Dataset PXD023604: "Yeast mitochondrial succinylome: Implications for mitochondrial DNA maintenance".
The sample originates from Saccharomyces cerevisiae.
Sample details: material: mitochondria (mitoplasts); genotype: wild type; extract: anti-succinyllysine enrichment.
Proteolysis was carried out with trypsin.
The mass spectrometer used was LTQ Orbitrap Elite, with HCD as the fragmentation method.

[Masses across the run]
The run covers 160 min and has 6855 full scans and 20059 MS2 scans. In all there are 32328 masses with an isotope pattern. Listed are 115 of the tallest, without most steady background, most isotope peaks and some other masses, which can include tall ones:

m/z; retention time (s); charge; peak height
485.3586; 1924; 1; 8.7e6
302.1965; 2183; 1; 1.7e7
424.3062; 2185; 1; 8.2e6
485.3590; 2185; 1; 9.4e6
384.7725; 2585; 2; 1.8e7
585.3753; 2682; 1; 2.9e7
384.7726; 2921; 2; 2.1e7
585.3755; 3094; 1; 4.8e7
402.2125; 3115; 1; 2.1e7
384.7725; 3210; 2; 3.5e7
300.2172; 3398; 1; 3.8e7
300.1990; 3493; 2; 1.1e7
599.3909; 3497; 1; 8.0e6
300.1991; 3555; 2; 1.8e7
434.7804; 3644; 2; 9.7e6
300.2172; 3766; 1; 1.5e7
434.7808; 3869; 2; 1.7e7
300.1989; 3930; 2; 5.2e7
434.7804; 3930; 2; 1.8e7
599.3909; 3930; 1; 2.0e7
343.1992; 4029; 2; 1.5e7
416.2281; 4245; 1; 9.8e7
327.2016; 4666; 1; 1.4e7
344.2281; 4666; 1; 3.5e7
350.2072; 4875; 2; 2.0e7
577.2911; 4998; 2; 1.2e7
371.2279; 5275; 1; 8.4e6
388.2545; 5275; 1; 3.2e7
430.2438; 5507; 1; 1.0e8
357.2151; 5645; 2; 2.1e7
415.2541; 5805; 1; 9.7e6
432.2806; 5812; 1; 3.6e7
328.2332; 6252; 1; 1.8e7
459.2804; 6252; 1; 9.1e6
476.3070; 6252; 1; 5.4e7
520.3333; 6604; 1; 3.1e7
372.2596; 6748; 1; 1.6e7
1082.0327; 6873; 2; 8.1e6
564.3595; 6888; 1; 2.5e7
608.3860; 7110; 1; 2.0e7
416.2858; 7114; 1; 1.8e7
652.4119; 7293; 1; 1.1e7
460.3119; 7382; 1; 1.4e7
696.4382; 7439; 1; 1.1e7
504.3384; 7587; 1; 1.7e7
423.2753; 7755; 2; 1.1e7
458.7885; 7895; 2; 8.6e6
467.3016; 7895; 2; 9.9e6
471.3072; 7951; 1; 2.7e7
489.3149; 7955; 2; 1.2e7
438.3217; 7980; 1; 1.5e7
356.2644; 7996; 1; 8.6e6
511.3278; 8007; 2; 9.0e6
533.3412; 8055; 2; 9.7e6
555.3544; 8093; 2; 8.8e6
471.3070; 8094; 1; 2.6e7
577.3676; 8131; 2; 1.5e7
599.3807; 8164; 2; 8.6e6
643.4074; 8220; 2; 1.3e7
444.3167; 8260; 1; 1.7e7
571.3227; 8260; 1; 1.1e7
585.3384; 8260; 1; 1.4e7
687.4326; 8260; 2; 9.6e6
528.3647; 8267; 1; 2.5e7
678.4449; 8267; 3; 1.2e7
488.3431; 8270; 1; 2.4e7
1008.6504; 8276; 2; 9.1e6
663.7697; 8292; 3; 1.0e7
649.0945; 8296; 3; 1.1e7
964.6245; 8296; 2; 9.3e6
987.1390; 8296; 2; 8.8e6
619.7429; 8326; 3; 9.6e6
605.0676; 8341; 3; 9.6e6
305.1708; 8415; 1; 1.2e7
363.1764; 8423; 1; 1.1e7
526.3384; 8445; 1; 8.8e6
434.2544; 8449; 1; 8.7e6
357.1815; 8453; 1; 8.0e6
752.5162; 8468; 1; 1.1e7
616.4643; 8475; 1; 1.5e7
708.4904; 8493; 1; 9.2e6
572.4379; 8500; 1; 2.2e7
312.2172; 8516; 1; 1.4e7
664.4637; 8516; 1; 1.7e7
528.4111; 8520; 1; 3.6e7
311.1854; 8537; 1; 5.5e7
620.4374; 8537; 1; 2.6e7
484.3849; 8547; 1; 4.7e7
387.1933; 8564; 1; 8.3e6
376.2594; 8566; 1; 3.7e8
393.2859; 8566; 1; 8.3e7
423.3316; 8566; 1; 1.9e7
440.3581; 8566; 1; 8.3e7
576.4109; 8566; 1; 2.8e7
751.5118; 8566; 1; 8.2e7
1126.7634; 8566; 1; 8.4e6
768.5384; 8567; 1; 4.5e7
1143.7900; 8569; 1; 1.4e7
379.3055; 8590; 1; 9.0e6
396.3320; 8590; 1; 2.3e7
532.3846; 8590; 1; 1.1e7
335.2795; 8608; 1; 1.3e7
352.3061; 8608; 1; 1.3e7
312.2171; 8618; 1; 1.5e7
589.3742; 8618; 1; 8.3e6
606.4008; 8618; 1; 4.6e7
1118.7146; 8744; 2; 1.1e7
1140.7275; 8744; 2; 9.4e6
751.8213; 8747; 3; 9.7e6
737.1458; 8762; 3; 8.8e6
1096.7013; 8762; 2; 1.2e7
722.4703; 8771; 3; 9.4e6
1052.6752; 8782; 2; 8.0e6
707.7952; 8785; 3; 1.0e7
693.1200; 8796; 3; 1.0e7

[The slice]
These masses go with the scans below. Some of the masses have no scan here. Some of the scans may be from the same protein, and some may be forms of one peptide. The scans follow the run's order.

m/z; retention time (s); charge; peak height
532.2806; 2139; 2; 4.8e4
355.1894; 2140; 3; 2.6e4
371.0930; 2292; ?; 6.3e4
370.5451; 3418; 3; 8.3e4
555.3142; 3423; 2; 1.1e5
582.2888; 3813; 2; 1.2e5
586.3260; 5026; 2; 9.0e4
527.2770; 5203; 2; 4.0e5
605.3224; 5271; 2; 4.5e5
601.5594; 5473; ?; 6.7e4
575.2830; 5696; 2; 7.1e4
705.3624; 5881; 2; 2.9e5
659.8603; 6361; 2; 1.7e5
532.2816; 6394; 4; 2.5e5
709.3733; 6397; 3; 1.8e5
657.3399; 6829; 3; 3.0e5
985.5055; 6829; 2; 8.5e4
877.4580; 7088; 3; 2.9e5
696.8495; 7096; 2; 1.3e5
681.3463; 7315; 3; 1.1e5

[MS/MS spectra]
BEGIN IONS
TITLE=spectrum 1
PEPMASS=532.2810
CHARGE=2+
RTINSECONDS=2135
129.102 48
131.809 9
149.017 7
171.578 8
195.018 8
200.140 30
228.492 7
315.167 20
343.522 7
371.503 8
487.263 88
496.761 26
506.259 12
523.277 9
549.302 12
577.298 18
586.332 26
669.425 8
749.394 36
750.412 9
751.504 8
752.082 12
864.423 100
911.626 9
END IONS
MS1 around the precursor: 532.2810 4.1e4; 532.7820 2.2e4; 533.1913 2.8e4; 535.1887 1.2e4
Match: AKDYVPSQR - 0.99
Explained peaks:
487.263	y4
586.332	y5
749.394	y6
864.423	y7
496.761	y8^2
200.140	b2
315.167	b3
577.298	b5
549.302	a5
523.277	precursor-H2O^2
506.259	KDYV internal

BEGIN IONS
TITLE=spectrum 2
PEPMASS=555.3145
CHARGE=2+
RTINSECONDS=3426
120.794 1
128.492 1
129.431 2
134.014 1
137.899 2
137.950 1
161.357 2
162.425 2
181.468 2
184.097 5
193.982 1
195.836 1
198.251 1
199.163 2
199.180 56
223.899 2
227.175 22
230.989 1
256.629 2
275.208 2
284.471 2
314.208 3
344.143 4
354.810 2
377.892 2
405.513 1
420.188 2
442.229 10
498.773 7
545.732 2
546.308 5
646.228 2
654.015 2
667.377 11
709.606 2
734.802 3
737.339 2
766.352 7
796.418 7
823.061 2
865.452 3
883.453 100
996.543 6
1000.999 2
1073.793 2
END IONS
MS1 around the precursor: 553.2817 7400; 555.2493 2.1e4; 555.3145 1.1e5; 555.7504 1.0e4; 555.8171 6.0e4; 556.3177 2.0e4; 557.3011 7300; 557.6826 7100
Match: LISEGTFSKK - 0.99
Explained peaks:
275.208	y2
667.377	y6
796.418	y7
883.453	y8
442.229	y8^2
996.543	y9
498.773	y9^2
227.175	b2
314.208	b3
199.180	a2
546.308	precursor-H2O^2

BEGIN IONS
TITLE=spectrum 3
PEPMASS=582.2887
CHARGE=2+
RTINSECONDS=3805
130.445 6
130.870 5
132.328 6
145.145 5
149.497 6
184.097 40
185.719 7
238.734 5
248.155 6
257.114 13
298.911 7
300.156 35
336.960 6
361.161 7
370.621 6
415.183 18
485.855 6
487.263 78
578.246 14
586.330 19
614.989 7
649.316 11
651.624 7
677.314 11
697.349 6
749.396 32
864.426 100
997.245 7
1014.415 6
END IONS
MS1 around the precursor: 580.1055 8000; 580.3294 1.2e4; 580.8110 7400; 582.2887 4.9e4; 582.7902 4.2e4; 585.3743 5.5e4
Relative to scan 1, the neutral mass is about 100.02 Da heavier. The peaks in common include scan 1's y4, y5, y6 and y7. Moved by the same mass: that scan's b2 to 300.156, b3 to 415.183, b5 to 677.314.
Match: AK[Succinyl]DYVPSQR - 0.99
Explained peaks:
487.263	y4
586.330	y5
749.396	y6
864.426	y7
300.156	b2
415.183	b3
578.246	b4
677.314	b5
649.316	a5

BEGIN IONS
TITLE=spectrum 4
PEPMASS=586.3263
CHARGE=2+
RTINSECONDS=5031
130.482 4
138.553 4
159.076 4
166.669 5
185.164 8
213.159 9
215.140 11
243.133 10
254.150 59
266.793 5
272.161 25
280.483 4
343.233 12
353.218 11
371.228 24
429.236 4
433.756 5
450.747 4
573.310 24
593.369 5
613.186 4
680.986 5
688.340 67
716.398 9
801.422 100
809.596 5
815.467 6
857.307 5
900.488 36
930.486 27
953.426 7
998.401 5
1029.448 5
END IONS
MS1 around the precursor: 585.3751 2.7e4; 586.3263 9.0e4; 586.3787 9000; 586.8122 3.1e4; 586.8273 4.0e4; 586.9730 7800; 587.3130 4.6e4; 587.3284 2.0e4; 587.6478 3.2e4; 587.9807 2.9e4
Match: GTLVLDGQNVR - 0.99
Explained peaks:
573.310	y5
688.340	y6
801.422	y7
900.488	y8
450.747	y8^2
159.076	b2
272.161	b3
371.228	b4
254.150	b3-H2O
353.218	b4-H2O
343.233	a4
185.164	LV-CO internal
213.159	LV internal
215.140	TL internal

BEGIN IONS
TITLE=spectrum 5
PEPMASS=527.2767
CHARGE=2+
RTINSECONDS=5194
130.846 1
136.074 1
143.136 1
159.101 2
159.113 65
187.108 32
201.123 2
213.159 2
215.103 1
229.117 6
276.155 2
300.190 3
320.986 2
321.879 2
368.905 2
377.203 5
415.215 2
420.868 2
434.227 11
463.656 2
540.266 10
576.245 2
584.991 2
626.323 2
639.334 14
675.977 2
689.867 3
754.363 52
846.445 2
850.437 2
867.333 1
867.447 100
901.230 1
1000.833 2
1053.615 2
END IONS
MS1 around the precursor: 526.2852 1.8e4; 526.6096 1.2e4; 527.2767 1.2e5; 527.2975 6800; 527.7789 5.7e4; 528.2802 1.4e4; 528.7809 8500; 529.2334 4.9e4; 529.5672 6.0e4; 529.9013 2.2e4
Match: SVIDVYTEK - 0.99
Explained peaks:
276.155	y2
377.203	y3
540.266	y4
639.334	y5
754.363	y6
867.447	y7
434.227	y7^2
187.108	b2
300.190	b3
415.215	b4
159.113	a2
201.123	ID-CO internal
213.159	VI internal
215.103	DV internal
229.117	ID internal
136.074	imm. Y

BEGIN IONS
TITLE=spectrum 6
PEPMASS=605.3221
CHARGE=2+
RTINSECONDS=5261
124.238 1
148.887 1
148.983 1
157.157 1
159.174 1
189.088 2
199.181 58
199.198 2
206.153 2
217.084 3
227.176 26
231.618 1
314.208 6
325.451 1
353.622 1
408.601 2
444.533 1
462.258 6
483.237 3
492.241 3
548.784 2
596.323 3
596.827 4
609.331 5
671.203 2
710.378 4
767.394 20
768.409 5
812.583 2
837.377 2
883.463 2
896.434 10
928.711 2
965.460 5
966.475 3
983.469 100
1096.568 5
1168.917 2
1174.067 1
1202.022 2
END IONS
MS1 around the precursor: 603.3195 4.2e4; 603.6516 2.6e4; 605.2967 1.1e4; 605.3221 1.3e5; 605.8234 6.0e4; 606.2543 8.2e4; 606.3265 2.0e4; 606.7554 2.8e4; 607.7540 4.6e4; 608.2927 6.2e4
Against scan 2, this peptide measures about 100.02 Da heavier. The peaks in common include scan 2's b2 and b3. Shifted by that mass, divided by the ion's charge: that scan's y6 to 767.394, y7 to 896.434, y8 to 983.469, y8^2 to 492.241, y9 to 1096.568.
Match: LISEGTFSK[Succinyl]K - 0.70; LISEGTFSKK[Succinyl] - 0.25
Same sequence; the site is what is uncertain.
Explained peaks under the best match:
462.258	y3
609.331	y4
710.378	y5
767.394	y6
896.434	y7
983.469	y8
492.241	y8^2
1096.568	y9
548.784	y9^2
227.176	b2
314.208	b3
965.460	y8-H2O
483.237	y8-H2O^2
199.181	a2
596.323	precursor-H2O^2
189.088	SE-CO internal
217.084	SE internal
596.827	precursor-H2O^2+i

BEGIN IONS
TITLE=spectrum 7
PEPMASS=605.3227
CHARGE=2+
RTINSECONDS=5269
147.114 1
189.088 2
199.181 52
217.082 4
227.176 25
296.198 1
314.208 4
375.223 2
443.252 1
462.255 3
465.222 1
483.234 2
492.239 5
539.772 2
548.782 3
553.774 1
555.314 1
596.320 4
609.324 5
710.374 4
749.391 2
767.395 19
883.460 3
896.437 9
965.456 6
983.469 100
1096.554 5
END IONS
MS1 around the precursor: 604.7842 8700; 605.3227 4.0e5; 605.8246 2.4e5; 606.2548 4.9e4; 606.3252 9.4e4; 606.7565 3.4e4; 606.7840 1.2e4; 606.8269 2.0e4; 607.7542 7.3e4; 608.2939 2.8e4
Against scan 2, this peptide measures about 100.02 Da heavier. Recurring here: that scan's b2 and b3. Moved by the same mass, divided by the ion's charge: that scan's y2 to 375.223, y6 to 767.395, y7 to 896.437, y8 to 983.469, y8^2 to 492.239.
Match: LISEGTFSK[Succinyl]K - 0.99
Explained peaks:
147.114	y1
375.223	y2
462.255	y3
609.324	y4
710.374	y5
767.395	y6
896.437	y7
983.469	y8
492.239	y8^2
1096.554	y9
548.782	y9^2
227.176	b2
314.208	b3
443.252	b4
749.391	y6-H2O
965.456	y8-H2O
483.234	y8-H2O^2
539.772	y9-H2O^2
296.198	b3-H2O
199.181	a2
596.320	precursor-H2O^2
189.088	SE-CO internal
217.082	SE internal

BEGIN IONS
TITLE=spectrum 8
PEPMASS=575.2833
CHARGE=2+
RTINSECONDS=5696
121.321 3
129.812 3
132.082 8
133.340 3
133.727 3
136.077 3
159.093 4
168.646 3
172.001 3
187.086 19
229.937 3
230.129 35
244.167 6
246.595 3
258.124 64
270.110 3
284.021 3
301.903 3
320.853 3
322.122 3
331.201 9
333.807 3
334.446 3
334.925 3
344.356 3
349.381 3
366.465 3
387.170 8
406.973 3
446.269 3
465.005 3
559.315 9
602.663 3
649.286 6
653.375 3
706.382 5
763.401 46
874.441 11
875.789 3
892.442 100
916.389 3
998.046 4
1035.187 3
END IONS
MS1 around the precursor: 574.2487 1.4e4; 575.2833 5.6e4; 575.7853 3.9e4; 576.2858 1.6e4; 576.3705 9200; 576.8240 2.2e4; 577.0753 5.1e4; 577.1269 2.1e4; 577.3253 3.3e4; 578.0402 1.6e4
Match: AWEGFK[Succinyl]SPK - 0.90
Explained peaks:
244.167	y2
331.201	y3
559.315	y4
706.382	y5
763.401	y6
892.442	y7
258.124	b2
387.170	b3
874.441	y7-H2O
230.129	a2
159.093	imm. W

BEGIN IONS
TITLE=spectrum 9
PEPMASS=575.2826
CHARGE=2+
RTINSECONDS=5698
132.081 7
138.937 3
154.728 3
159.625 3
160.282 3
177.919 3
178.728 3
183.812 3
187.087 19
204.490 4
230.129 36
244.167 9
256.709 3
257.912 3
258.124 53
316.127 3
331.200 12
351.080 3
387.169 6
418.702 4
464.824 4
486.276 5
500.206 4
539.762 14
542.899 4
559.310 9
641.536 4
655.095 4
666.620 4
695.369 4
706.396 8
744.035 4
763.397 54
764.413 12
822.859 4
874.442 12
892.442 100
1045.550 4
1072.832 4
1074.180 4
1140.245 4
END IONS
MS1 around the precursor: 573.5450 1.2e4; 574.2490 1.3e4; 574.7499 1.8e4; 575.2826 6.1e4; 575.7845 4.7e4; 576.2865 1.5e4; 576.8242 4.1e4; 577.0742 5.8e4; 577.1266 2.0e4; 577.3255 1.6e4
Same precursor as scan 8 and at about the same time. The peaks in common include scan 8's b2, b3, y2, y3, y4, y6 and y7.
Match: AWEGFK[Succinyl]SPK - 0.90
Explained peaks:
244.167	y2
331.200	y3
559.310	y4
763.397	y6
892.442	y7
539.762	y8^2
258.124	b2
387.169	b3
874.442	y7-H2O
230.129	a2

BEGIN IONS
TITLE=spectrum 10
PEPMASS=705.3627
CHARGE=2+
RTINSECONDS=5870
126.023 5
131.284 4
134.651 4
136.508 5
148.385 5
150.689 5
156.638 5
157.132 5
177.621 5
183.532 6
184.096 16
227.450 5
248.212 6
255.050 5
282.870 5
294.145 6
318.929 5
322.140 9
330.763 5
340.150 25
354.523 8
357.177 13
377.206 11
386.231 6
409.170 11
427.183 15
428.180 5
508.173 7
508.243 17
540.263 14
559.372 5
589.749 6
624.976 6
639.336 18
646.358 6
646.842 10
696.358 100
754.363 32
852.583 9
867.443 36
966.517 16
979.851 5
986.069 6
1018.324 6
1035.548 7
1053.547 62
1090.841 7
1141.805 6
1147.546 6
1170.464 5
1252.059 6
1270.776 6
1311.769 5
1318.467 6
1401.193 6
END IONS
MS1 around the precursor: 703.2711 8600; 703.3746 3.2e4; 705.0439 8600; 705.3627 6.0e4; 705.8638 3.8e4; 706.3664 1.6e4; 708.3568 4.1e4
Against scan 5, the neutral mass is about 356.17 Da heavier. The peaks in common include scan 5's y3, y4, y5, y6 and y7.
Match: QK[Succinyl]SVIDVYTEK - 0.99
Explained peaks:
377.206	y3
540.263	y4
639.336	y5
754.363	y6
867.443	y7
966.517	y8
1053.547	y9
357.177	b2
340.150	b2-NH3
427.183	b3-NH3
696.358	precursor-H2O^2

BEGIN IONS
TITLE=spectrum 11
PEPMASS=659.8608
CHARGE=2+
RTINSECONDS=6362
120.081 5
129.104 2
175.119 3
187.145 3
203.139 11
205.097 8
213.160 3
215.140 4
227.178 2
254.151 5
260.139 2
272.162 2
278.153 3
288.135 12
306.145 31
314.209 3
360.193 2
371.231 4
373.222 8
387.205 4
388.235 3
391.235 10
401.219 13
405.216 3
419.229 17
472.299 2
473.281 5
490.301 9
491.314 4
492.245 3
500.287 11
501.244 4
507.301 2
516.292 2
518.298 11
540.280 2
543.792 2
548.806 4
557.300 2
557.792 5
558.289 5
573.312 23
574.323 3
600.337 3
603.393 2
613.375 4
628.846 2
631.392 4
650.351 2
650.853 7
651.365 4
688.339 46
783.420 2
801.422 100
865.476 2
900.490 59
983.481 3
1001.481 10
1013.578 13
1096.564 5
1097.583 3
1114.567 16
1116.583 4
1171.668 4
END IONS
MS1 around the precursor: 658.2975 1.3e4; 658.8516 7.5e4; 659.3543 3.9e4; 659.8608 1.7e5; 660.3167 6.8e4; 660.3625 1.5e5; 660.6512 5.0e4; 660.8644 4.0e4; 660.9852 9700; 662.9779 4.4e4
Compared with scan 4, the neutral mass is about 147.07 Da heavier. Recurring here: that scan's y5, y6, y7 and y8. Moved by the same mass: scan 4's b2 to 306.145 (b3 here), b3 to 419.229 (b4 here), b4 to 518.298 (b5 here).
Match: FGTLVLDGQNVR - 0.99
Explained peaks:
175.119	y1
388.235	y3
516.292	y4
573.312	y5
688.339	y6
801.422	y7
401.219	y7^2
900.490	y8
1013.578	y9
205.097	b2
306.145	b3
419.229	b4
518.298	b5
783.420	y7-H2O
548.806	y10-H2O^2
288.135	b3-H2O
500.287	b5-H2O
613.375	b6-H2O
278.153	a3
391.235	a4
490.301	a5
650.853	precursor-H2O^2
187.145	TL-CO internal
213.160	LV internal
215.140	TL internal
254.151	GTL-H2O internal
272.162	GTL internal
314.209	TLV internal
371.231	GTLV internal
120.081	imm. F

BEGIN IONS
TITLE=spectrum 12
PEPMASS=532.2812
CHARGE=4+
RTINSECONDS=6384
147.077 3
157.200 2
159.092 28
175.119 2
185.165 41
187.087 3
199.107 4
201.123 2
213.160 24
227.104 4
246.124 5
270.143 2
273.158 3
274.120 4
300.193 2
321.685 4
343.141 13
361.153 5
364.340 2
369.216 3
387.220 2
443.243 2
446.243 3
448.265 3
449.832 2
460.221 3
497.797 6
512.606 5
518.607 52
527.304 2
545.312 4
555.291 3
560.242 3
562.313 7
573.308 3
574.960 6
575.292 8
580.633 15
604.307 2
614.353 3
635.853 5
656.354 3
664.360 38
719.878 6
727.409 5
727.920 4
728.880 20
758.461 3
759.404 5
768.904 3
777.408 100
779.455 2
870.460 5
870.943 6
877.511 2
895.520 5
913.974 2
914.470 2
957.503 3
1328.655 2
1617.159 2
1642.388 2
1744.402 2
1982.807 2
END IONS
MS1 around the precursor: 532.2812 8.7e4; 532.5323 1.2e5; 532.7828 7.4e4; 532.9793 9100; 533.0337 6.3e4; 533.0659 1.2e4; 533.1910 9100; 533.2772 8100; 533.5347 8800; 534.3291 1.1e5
Match: VLSSWPEGFEVHK[Succinyl]NLKR - 0.55; VLSSWPEGFEVHKNLK[Succinyl]R - 0.45
Same sequence; the site is what is uncertain.
Explained peaks under the best match:
175.119	y1
758.461	y5
895.520	y6
448.265	y6^2
497.797	y7^2
562.313	y8^2
635.853	y9^2
664.360	y10^2
443.243	y10^3
728.880	y11^2
777.408	y12^2
518.607	y12^3
870.460	y13^2
580.633	y13^3
913.974	y14^2
213.160	b2
300.193	b3
387.220	b4
573.308	b5
719.878	y11-H2O^2
768.904	y12-NH3^2
369.216	b4-H2O
555.291	b5-H2O
185.165	a2
545.312	a5
199.107	PE-CO internal
201.123	LS internal
227.104	PE internal
246.124	SW-CO internal
274.120	SW internal
343.141	SSW-H2O internal
361.153	SSW internal
159.092	imm. W
914.470	y14^2+i

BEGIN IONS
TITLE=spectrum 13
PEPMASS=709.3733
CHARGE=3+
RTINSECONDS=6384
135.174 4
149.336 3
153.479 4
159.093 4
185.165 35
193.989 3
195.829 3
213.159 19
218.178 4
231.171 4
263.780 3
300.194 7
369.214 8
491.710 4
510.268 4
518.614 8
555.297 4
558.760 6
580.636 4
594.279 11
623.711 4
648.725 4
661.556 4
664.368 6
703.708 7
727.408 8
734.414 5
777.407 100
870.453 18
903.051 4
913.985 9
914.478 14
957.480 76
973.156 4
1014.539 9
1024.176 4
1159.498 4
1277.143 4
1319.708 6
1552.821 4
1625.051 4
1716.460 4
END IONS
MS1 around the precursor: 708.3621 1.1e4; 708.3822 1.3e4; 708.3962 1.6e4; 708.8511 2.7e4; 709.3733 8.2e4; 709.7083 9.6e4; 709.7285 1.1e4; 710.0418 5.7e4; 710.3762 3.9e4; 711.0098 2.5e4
Match: VLSSWPEGFEVHKNLK[Succinyl]R - 0.60; VLSSWPEGFEVHK[Succinyl]NLKR - 0.30
Same sequence; the site is what is uncertain.
Explained peaks under the best match:
664.368	y10^2
777.407	y12^2
870.453	y13^2
957.480	y15^2
213.159	b2
300.194	b3
369.214	b4-H2O
555.297	b5-H2O
185.165	a2
703.708	precursor-NH3^3
159.093	imm. W

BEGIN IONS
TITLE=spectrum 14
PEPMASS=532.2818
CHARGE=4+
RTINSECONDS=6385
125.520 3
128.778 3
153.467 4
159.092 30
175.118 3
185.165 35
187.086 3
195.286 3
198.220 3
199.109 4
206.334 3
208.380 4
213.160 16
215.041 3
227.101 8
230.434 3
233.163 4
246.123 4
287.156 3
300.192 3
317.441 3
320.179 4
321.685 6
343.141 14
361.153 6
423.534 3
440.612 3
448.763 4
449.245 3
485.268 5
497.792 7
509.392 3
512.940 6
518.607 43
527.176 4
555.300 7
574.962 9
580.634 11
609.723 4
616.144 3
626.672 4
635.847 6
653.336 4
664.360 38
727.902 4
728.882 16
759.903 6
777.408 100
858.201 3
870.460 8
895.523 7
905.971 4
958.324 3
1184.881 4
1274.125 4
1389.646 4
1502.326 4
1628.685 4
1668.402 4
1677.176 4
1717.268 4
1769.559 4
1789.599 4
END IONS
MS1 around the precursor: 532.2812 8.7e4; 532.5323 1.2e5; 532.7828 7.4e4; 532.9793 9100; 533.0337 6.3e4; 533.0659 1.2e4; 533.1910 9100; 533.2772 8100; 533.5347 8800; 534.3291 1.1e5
Match: VLSSWPEGFEVHK[Succinyl]NLKR - 0.55; VLSSWPEGFEVHKNLK[Succinyl]R - 0.45
Same sequence; the site is what is uncertain.
Explained peaks under the best match:
175.118	y1
497.792	y7^2
635.847	y9^2
664.360	y10^2
728.882	y11^2
777.408	y12^2
518.607	y12^3
580.634	y13^3
213.160	b2
300.192	b3
555.300	b5-H2O
185.165	a2
199.109	PE-CO internal
227.101	PE internal
343.141	SSW-H2O internal
361.153	SSW internal
159.092	imm. W

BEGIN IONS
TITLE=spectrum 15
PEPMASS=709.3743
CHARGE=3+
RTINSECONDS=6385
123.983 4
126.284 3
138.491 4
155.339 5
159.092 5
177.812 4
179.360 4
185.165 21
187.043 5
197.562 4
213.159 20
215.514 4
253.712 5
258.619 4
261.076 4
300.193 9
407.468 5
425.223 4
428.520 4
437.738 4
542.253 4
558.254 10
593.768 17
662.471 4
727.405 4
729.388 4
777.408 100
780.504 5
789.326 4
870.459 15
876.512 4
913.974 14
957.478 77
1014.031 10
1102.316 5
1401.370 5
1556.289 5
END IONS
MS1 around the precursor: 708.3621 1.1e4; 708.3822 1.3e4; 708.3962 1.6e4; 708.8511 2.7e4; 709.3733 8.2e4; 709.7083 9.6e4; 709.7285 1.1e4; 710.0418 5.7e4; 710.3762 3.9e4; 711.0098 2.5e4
Match: VLSSWPEGFEVHKNLK[Succinyl]R - 0.55; VLSSWPEGFEVHK[Succinyl]NLKR - 0.35
Same sequence; the site is what is uncertain.
Explained peaks under the best match:
777.408	y12^2
870.459	y13^2
913.974	y14^2
957.478	y15^2
1014.031	y16^2
213.159	b2
300.193	b3
185.165	a2
159.092	imm. W

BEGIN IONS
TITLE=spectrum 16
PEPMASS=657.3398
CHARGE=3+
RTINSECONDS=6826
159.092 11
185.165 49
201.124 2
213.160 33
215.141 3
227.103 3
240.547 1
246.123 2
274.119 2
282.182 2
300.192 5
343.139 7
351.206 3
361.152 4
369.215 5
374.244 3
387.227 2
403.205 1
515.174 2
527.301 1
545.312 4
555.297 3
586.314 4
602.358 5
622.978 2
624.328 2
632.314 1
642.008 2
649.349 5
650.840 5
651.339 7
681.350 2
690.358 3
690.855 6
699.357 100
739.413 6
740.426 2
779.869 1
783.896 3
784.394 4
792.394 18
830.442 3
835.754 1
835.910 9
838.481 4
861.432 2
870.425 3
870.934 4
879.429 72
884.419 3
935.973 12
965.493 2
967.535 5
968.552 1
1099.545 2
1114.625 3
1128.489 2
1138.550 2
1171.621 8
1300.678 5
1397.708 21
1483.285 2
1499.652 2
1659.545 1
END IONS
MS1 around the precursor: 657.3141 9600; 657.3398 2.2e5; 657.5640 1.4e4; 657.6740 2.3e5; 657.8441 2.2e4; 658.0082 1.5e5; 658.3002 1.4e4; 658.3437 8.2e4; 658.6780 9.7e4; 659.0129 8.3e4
Match: VLSSWPEGFEVHK[Succinyl]NLK - 0.95
Explained peaks:
374.244	y3
602.358	y4
739.413	y5
838.481	y6
967.535	y7
1171.621	y9
586.314	y9^2
1300.678	y10
650.840	y10^2
1397.708	y11
699.357	y11^2
792.394	y12^2
835.910	y13^2
879.429	y14^2
935.973	y15^2
213.160	b2
300.192	b3
387.227	b4
690.358	y11-H2O^2
690.855	y11-NH3^2
783.896	y12-NH3^2
870.425	y14-H2O^2
282.182	b3-H2O
369.215	b4-H2O
555.297	b5-H2O
185.165	a2
651.339	precursor-H2O^3
201.124	LS internal
227.103	PE internal
246.123	SW-CO internal
274.119	SW internal
343.139	SSW-H2O internal
361.152	SSW internal
159.092	imm. W
784.394	y12-NH3^2+i
870.934	y14-H2O^2+i

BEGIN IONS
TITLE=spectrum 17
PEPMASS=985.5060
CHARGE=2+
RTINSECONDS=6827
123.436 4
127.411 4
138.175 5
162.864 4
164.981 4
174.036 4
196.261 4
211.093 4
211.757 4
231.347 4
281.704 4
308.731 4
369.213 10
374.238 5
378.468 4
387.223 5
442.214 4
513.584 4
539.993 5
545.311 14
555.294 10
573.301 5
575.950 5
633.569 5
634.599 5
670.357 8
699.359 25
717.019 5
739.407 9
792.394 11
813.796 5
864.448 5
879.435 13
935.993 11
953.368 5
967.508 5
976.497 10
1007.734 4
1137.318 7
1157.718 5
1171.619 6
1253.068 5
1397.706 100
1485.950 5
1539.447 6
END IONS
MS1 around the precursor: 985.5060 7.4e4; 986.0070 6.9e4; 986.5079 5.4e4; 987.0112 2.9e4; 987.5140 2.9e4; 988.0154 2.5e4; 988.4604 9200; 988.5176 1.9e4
The same neutral mass as scan 16, at another charge and at about the same time. The peaks in common include that scan's b4, y3, y5, y9, y11, y11^2, y12^2 and y14^2.
Match: VLSSWPEGFEVHK[Succinyl]NLK - 0.98
Explained peaks:
374.238	y3
739.407	y5
967.508	y7
1171.619	y9
1397.706	y11
699.359	y11^2
792.394	y12^2
879.435	y14^2
387.223	b4
573.301	b5
670.357	b6
369.213	b4-H2O
555.294	b5-H2O
545.311	a5
976.497	precursor-H2O^2

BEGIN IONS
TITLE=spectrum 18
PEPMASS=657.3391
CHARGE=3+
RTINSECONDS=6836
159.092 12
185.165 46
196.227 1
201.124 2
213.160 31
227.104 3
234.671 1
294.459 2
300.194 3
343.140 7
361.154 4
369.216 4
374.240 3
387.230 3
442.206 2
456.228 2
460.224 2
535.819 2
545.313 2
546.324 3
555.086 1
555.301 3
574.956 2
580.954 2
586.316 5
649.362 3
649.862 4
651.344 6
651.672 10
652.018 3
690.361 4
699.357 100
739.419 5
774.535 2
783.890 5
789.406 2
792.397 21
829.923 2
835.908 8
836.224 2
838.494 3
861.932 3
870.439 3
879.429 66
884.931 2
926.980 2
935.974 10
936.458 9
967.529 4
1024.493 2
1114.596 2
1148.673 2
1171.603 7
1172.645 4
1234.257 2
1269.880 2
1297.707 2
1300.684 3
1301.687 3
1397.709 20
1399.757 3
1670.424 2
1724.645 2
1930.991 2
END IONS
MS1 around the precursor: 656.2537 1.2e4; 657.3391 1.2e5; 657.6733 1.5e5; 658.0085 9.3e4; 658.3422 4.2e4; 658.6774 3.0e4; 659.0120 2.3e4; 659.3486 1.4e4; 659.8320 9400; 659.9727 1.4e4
The same neutral mass as scan 17, at another charge and at about the same time. Shared peaks include scan 17's y3, y5, y7, y9, y11, y11^2, y12^2 and y14^2.
Match: VLSSWPEGFEVHK[Succinyl]NLK - 0.98
Explained peaks:
374.240	y3
739.419	y5
838.494	y6
967.529	y7
1114.596	y8
1171.603	y9
586.316	y9^2
1397.709	y11
699.357	y11^2
792.397	y12^2
835.908	y13^2
879.429	y14^2
935.974	y15^2
213.160	b2
300.194	b3
387.230	b4
690.361	y11-H2O^2
783.890	y12-NH3^2
870.439	y14-H2O^2
926.980	y15-H2O^2
369.216	b4-H2O
555.301	b5-H2O
185.165	a2
651.344	precursor-H2O^3
651.672	precursor-NH3^3
201.124	LS internal
227.104	PE internal
343.140	SSW-H2O internal
361.154	SSW internal
159.092	imm. W

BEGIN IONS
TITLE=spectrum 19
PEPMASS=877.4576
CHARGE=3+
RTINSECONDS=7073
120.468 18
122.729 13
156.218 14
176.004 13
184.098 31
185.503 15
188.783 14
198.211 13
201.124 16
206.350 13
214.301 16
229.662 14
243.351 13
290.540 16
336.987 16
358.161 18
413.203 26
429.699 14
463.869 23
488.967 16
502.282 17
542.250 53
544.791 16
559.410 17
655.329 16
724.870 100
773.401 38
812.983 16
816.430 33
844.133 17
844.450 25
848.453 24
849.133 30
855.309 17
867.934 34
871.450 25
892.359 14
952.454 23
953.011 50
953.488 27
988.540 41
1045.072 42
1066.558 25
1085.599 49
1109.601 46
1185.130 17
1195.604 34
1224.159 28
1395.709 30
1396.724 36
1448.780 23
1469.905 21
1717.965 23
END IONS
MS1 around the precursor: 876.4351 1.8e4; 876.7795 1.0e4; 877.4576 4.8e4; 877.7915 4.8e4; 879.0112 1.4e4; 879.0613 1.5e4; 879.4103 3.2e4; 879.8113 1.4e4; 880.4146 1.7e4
Match: SPK[Succinyl]ELATEILPHEPTNVPESTLK - 0.90
Explained peaks:
988.540	y9
1085.599	y10
1448.780	y13
724.870	y13^2
953.011	y17^2
1045.072	y19^2
1109.601	y20^2
848.453	y22^3
413.203	b3
542.250	b4
655.329	b5
773.401	b13^2
871.450	precursor-H2O^3

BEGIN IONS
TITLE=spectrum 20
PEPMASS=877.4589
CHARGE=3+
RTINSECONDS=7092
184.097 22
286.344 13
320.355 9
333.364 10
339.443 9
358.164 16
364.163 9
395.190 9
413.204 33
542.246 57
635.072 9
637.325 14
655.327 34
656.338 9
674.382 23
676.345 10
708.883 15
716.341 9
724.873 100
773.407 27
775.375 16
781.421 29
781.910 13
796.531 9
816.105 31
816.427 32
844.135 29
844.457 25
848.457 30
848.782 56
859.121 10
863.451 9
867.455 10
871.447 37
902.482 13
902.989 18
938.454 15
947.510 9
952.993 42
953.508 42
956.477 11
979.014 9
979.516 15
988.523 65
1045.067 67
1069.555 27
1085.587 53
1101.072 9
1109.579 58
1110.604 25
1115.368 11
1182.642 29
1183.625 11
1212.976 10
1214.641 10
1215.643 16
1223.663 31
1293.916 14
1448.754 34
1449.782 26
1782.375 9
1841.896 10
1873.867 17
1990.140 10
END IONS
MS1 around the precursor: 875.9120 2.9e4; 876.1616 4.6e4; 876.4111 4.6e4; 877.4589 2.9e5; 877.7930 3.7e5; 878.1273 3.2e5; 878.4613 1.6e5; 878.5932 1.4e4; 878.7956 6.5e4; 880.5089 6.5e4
The same precursor as scan 19 and at about the same time. The peaks in common include scan 19's b13^2, y9, y10, y13, y13^2, y17^2, y19^2 and y20^2.
Match: SPK[Succinyl]ELATEILPHEPTNVPESTLK - 0.99
Explained peaks:
674.382	y6
988.523	y9
1085.587	y10
1214.641	y11
676.345	y12^2
1448.754	y13
724.873	y13^2
781.421	y14^2
902.482	y16^2
952.993	y17^2
1045.067	y19^2
1109.579	y20^2
1223.663	y21^2
413.204	b3
542.246	b4
655.327	b5
1069.555	b9
1182.642	b10
708.883	b12^2
773.407	b13^2
979.014	b17^2
979.516	y18-H2O^2
1101.072	y20-NH3^2
395.190	b3-H2O
637.325	b5-H2O
938.454	b8-H2O
863.451	b15-H2O^2
871.447	precursor-H2O^3
358.164	K[Succinyl]E internal
364.163	PHE internal
902.989	y16^2+i

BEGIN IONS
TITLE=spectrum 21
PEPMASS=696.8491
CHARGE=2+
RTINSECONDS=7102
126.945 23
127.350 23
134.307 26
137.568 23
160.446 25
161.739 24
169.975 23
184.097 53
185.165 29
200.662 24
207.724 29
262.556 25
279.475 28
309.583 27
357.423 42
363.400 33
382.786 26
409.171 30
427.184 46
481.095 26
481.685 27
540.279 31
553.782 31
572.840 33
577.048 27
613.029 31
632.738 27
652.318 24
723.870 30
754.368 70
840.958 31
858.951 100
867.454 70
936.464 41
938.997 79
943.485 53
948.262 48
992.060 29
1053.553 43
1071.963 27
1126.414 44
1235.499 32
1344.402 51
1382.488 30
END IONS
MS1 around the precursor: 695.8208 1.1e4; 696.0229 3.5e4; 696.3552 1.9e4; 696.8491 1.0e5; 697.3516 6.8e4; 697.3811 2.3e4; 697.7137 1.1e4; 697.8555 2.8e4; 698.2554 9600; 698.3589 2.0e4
Match: [Gln->pyro-Glu]-QK[Succinyl]SVIDVYTEK - 0.90
Explained peaks:
867.454	y7
1053.553	y9
427.184	b3
754.368	b6
409.171	b3-H2O

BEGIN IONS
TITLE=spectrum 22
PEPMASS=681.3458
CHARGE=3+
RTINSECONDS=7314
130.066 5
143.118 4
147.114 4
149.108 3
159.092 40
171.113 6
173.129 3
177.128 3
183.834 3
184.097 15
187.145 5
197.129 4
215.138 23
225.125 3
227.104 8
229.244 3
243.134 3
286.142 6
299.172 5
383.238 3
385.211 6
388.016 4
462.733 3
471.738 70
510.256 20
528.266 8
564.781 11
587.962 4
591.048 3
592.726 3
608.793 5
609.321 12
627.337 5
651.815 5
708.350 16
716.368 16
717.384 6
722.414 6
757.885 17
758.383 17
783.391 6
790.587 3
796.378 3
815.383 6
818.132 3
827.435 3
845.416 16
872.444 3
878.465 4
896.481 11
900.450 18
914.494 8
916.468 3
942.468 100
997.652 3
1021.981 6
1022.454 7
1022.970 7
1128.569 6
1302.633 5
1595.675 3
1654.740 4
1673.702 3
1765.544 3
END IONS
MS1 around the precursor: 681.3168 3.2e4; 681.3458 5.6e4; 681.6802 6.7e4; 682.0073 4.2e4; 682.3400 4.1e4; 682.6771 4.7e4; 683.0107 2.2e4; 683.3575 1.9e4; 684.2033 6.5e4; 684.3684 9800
Match: ELGK[Succinyl]VLSSWPEGFEVHK - 0.99
Explained peaks:
147.114	y1
383.238	y3
716.368	y6
845.416	y7
942.468	y8
471.738	y8^2
1128.569	y9
564.781	y9^2
1302.633	y11
651.815	y11^2
708.350	y12^2
757.885	y13^2
900.450	y15^2
243.134	b2
528.266	b4
627.337	b5
827.435	b7
914.494	b8
462.733	y8-H2O^2
225.125	b2-H2O
510.256	b4-H2O
609.321	b5-H2O
722.414	b6-H2O
896.481	b8-H2O
215.138	a2
143.118	LG-CO internal
171.113	LG internal
227.104	PE internal
286.142	GK[Succinyl] internal
385.211	GK[Succinyl]V internal
159.092	imm. W
758.383	y13^2+i

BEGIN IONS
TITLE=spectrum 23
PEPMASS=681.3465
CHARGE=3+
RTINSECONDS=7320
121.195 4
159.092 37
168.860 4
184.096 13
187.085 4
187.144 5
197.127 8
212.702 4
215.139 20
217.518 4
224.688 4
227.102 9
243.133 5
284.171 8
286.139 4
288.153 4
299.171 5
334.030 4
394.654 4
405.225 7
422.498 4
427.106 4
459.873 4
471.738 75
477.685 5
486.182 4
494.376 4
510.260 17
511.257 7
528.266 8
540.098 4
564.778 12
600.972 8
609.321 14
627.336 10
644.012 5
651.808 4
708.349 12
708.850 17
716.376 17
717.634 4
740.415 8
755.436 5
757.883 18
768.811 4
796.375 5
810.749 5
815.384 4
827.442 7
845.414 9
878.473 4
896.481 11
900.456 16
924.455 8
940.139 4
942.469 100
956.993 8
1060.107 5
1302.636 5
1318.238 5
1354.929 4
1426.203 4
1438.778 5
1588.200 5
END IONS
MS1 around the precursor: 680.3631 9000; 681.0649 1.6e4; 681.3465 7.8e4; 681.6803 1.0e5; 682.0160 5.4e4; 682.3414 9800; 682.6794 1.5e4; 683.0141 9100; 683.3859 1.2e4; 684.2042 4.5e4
The same precursor as scan 22 and at about the same time. Recurring here: scan 22's y7, y8, y8^2, y9^2, y11^2, y12^2, y13^2 and y15^2.
Match: ELGK[Succinyl]VLSSWPEGFEVHK - 0.99
Explained peaks:
284.171	y2
716.376	y6
845.414	y7
942.469	y8
471.738	y8^2
564.778	y9^2
651.808	y11^2
708.349	y12^2
757.883	y13^2
900.456	y15^2
956.993	y16^2
243.133	b2
528.266	b4
627.336	b5
740.415	b6
827.442	b7
924.455	y8-H2O
510.260	b4-H2O
609.321	b5-H2O
405.225	b7-H2O^2
896.481	b8-H2O
215.139	a2
227.102	PE internal
286.139	GK[Succinyl] internal
288.153	LSS internal
159.092	imm. W
708.850	y12^2+i

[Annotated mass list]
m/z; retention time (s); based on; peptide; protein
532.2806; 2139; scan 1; AKDYVPSQR; KGD1
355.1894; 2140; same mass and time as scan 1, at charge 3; AKDYVPSQR; KGD1
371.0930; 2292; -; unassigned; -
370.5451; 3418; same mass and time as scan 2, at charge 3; LISEGTFSKK; KGD1
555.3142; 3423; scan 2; LISEGTFSKK; KGD1
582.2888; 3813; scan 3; AK[Succinyl]DYVPSQR; KGD1
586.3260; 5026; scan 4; GTLVLDGQNVR; KGD1
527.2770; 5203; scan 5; SVIDVYTEK; KGD1
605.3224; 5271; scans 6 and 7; LISEGTFSK[Succinyl]K; KGD1
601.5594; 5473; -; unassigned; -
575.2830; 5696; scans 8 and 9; AWEGFK[Succinyl]SPK; KGD1
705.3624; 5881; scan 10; QK[Succinyl]SVIDVYTEK; KGD1
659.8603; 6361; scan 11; FGTLVLDGQNVR; KGD1
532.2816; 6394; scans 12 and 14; VLSSWPEGFEVHK[Succinyl]NLKR (site uncertain); KGD1
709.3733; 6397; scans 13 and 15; VLSSWPEGFEVHKNLK[Succinyl]R (site uncertain); KGD1
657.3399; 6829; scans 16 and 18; VLSSWPEGFEVHK[Succinyl]NLK; KGD1
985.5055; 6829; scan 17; VLSSWPEGFEVHK[Succinyl]NLK; KGD1
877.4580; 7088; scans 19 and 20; SPK[Succinyl]ELATEILPHEPTNVPESTLK; KGD1
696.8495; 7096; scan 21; [Gln->pyro-Glu]-QK[Succinyl]SVIDVYTEK; KGD1
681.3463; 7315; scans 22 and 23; ELGK[Succinyl]VLSSWPEGFEVHK; KGD1

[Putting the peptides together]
- Scans 1, 2, 3, 4, 5, 6, 7, 8, 9, 10, 11, 12, 13, 14, 15, 16, 17, 18, 19, 20, 21, 22 and 23: 11 peptides of 2-oxoglutarate dehydrogenase, mitochondrial (KGD1, P20967). These scans cover residues 528-548, 568-576, 582-631 and 656-667 of its 1014 residues.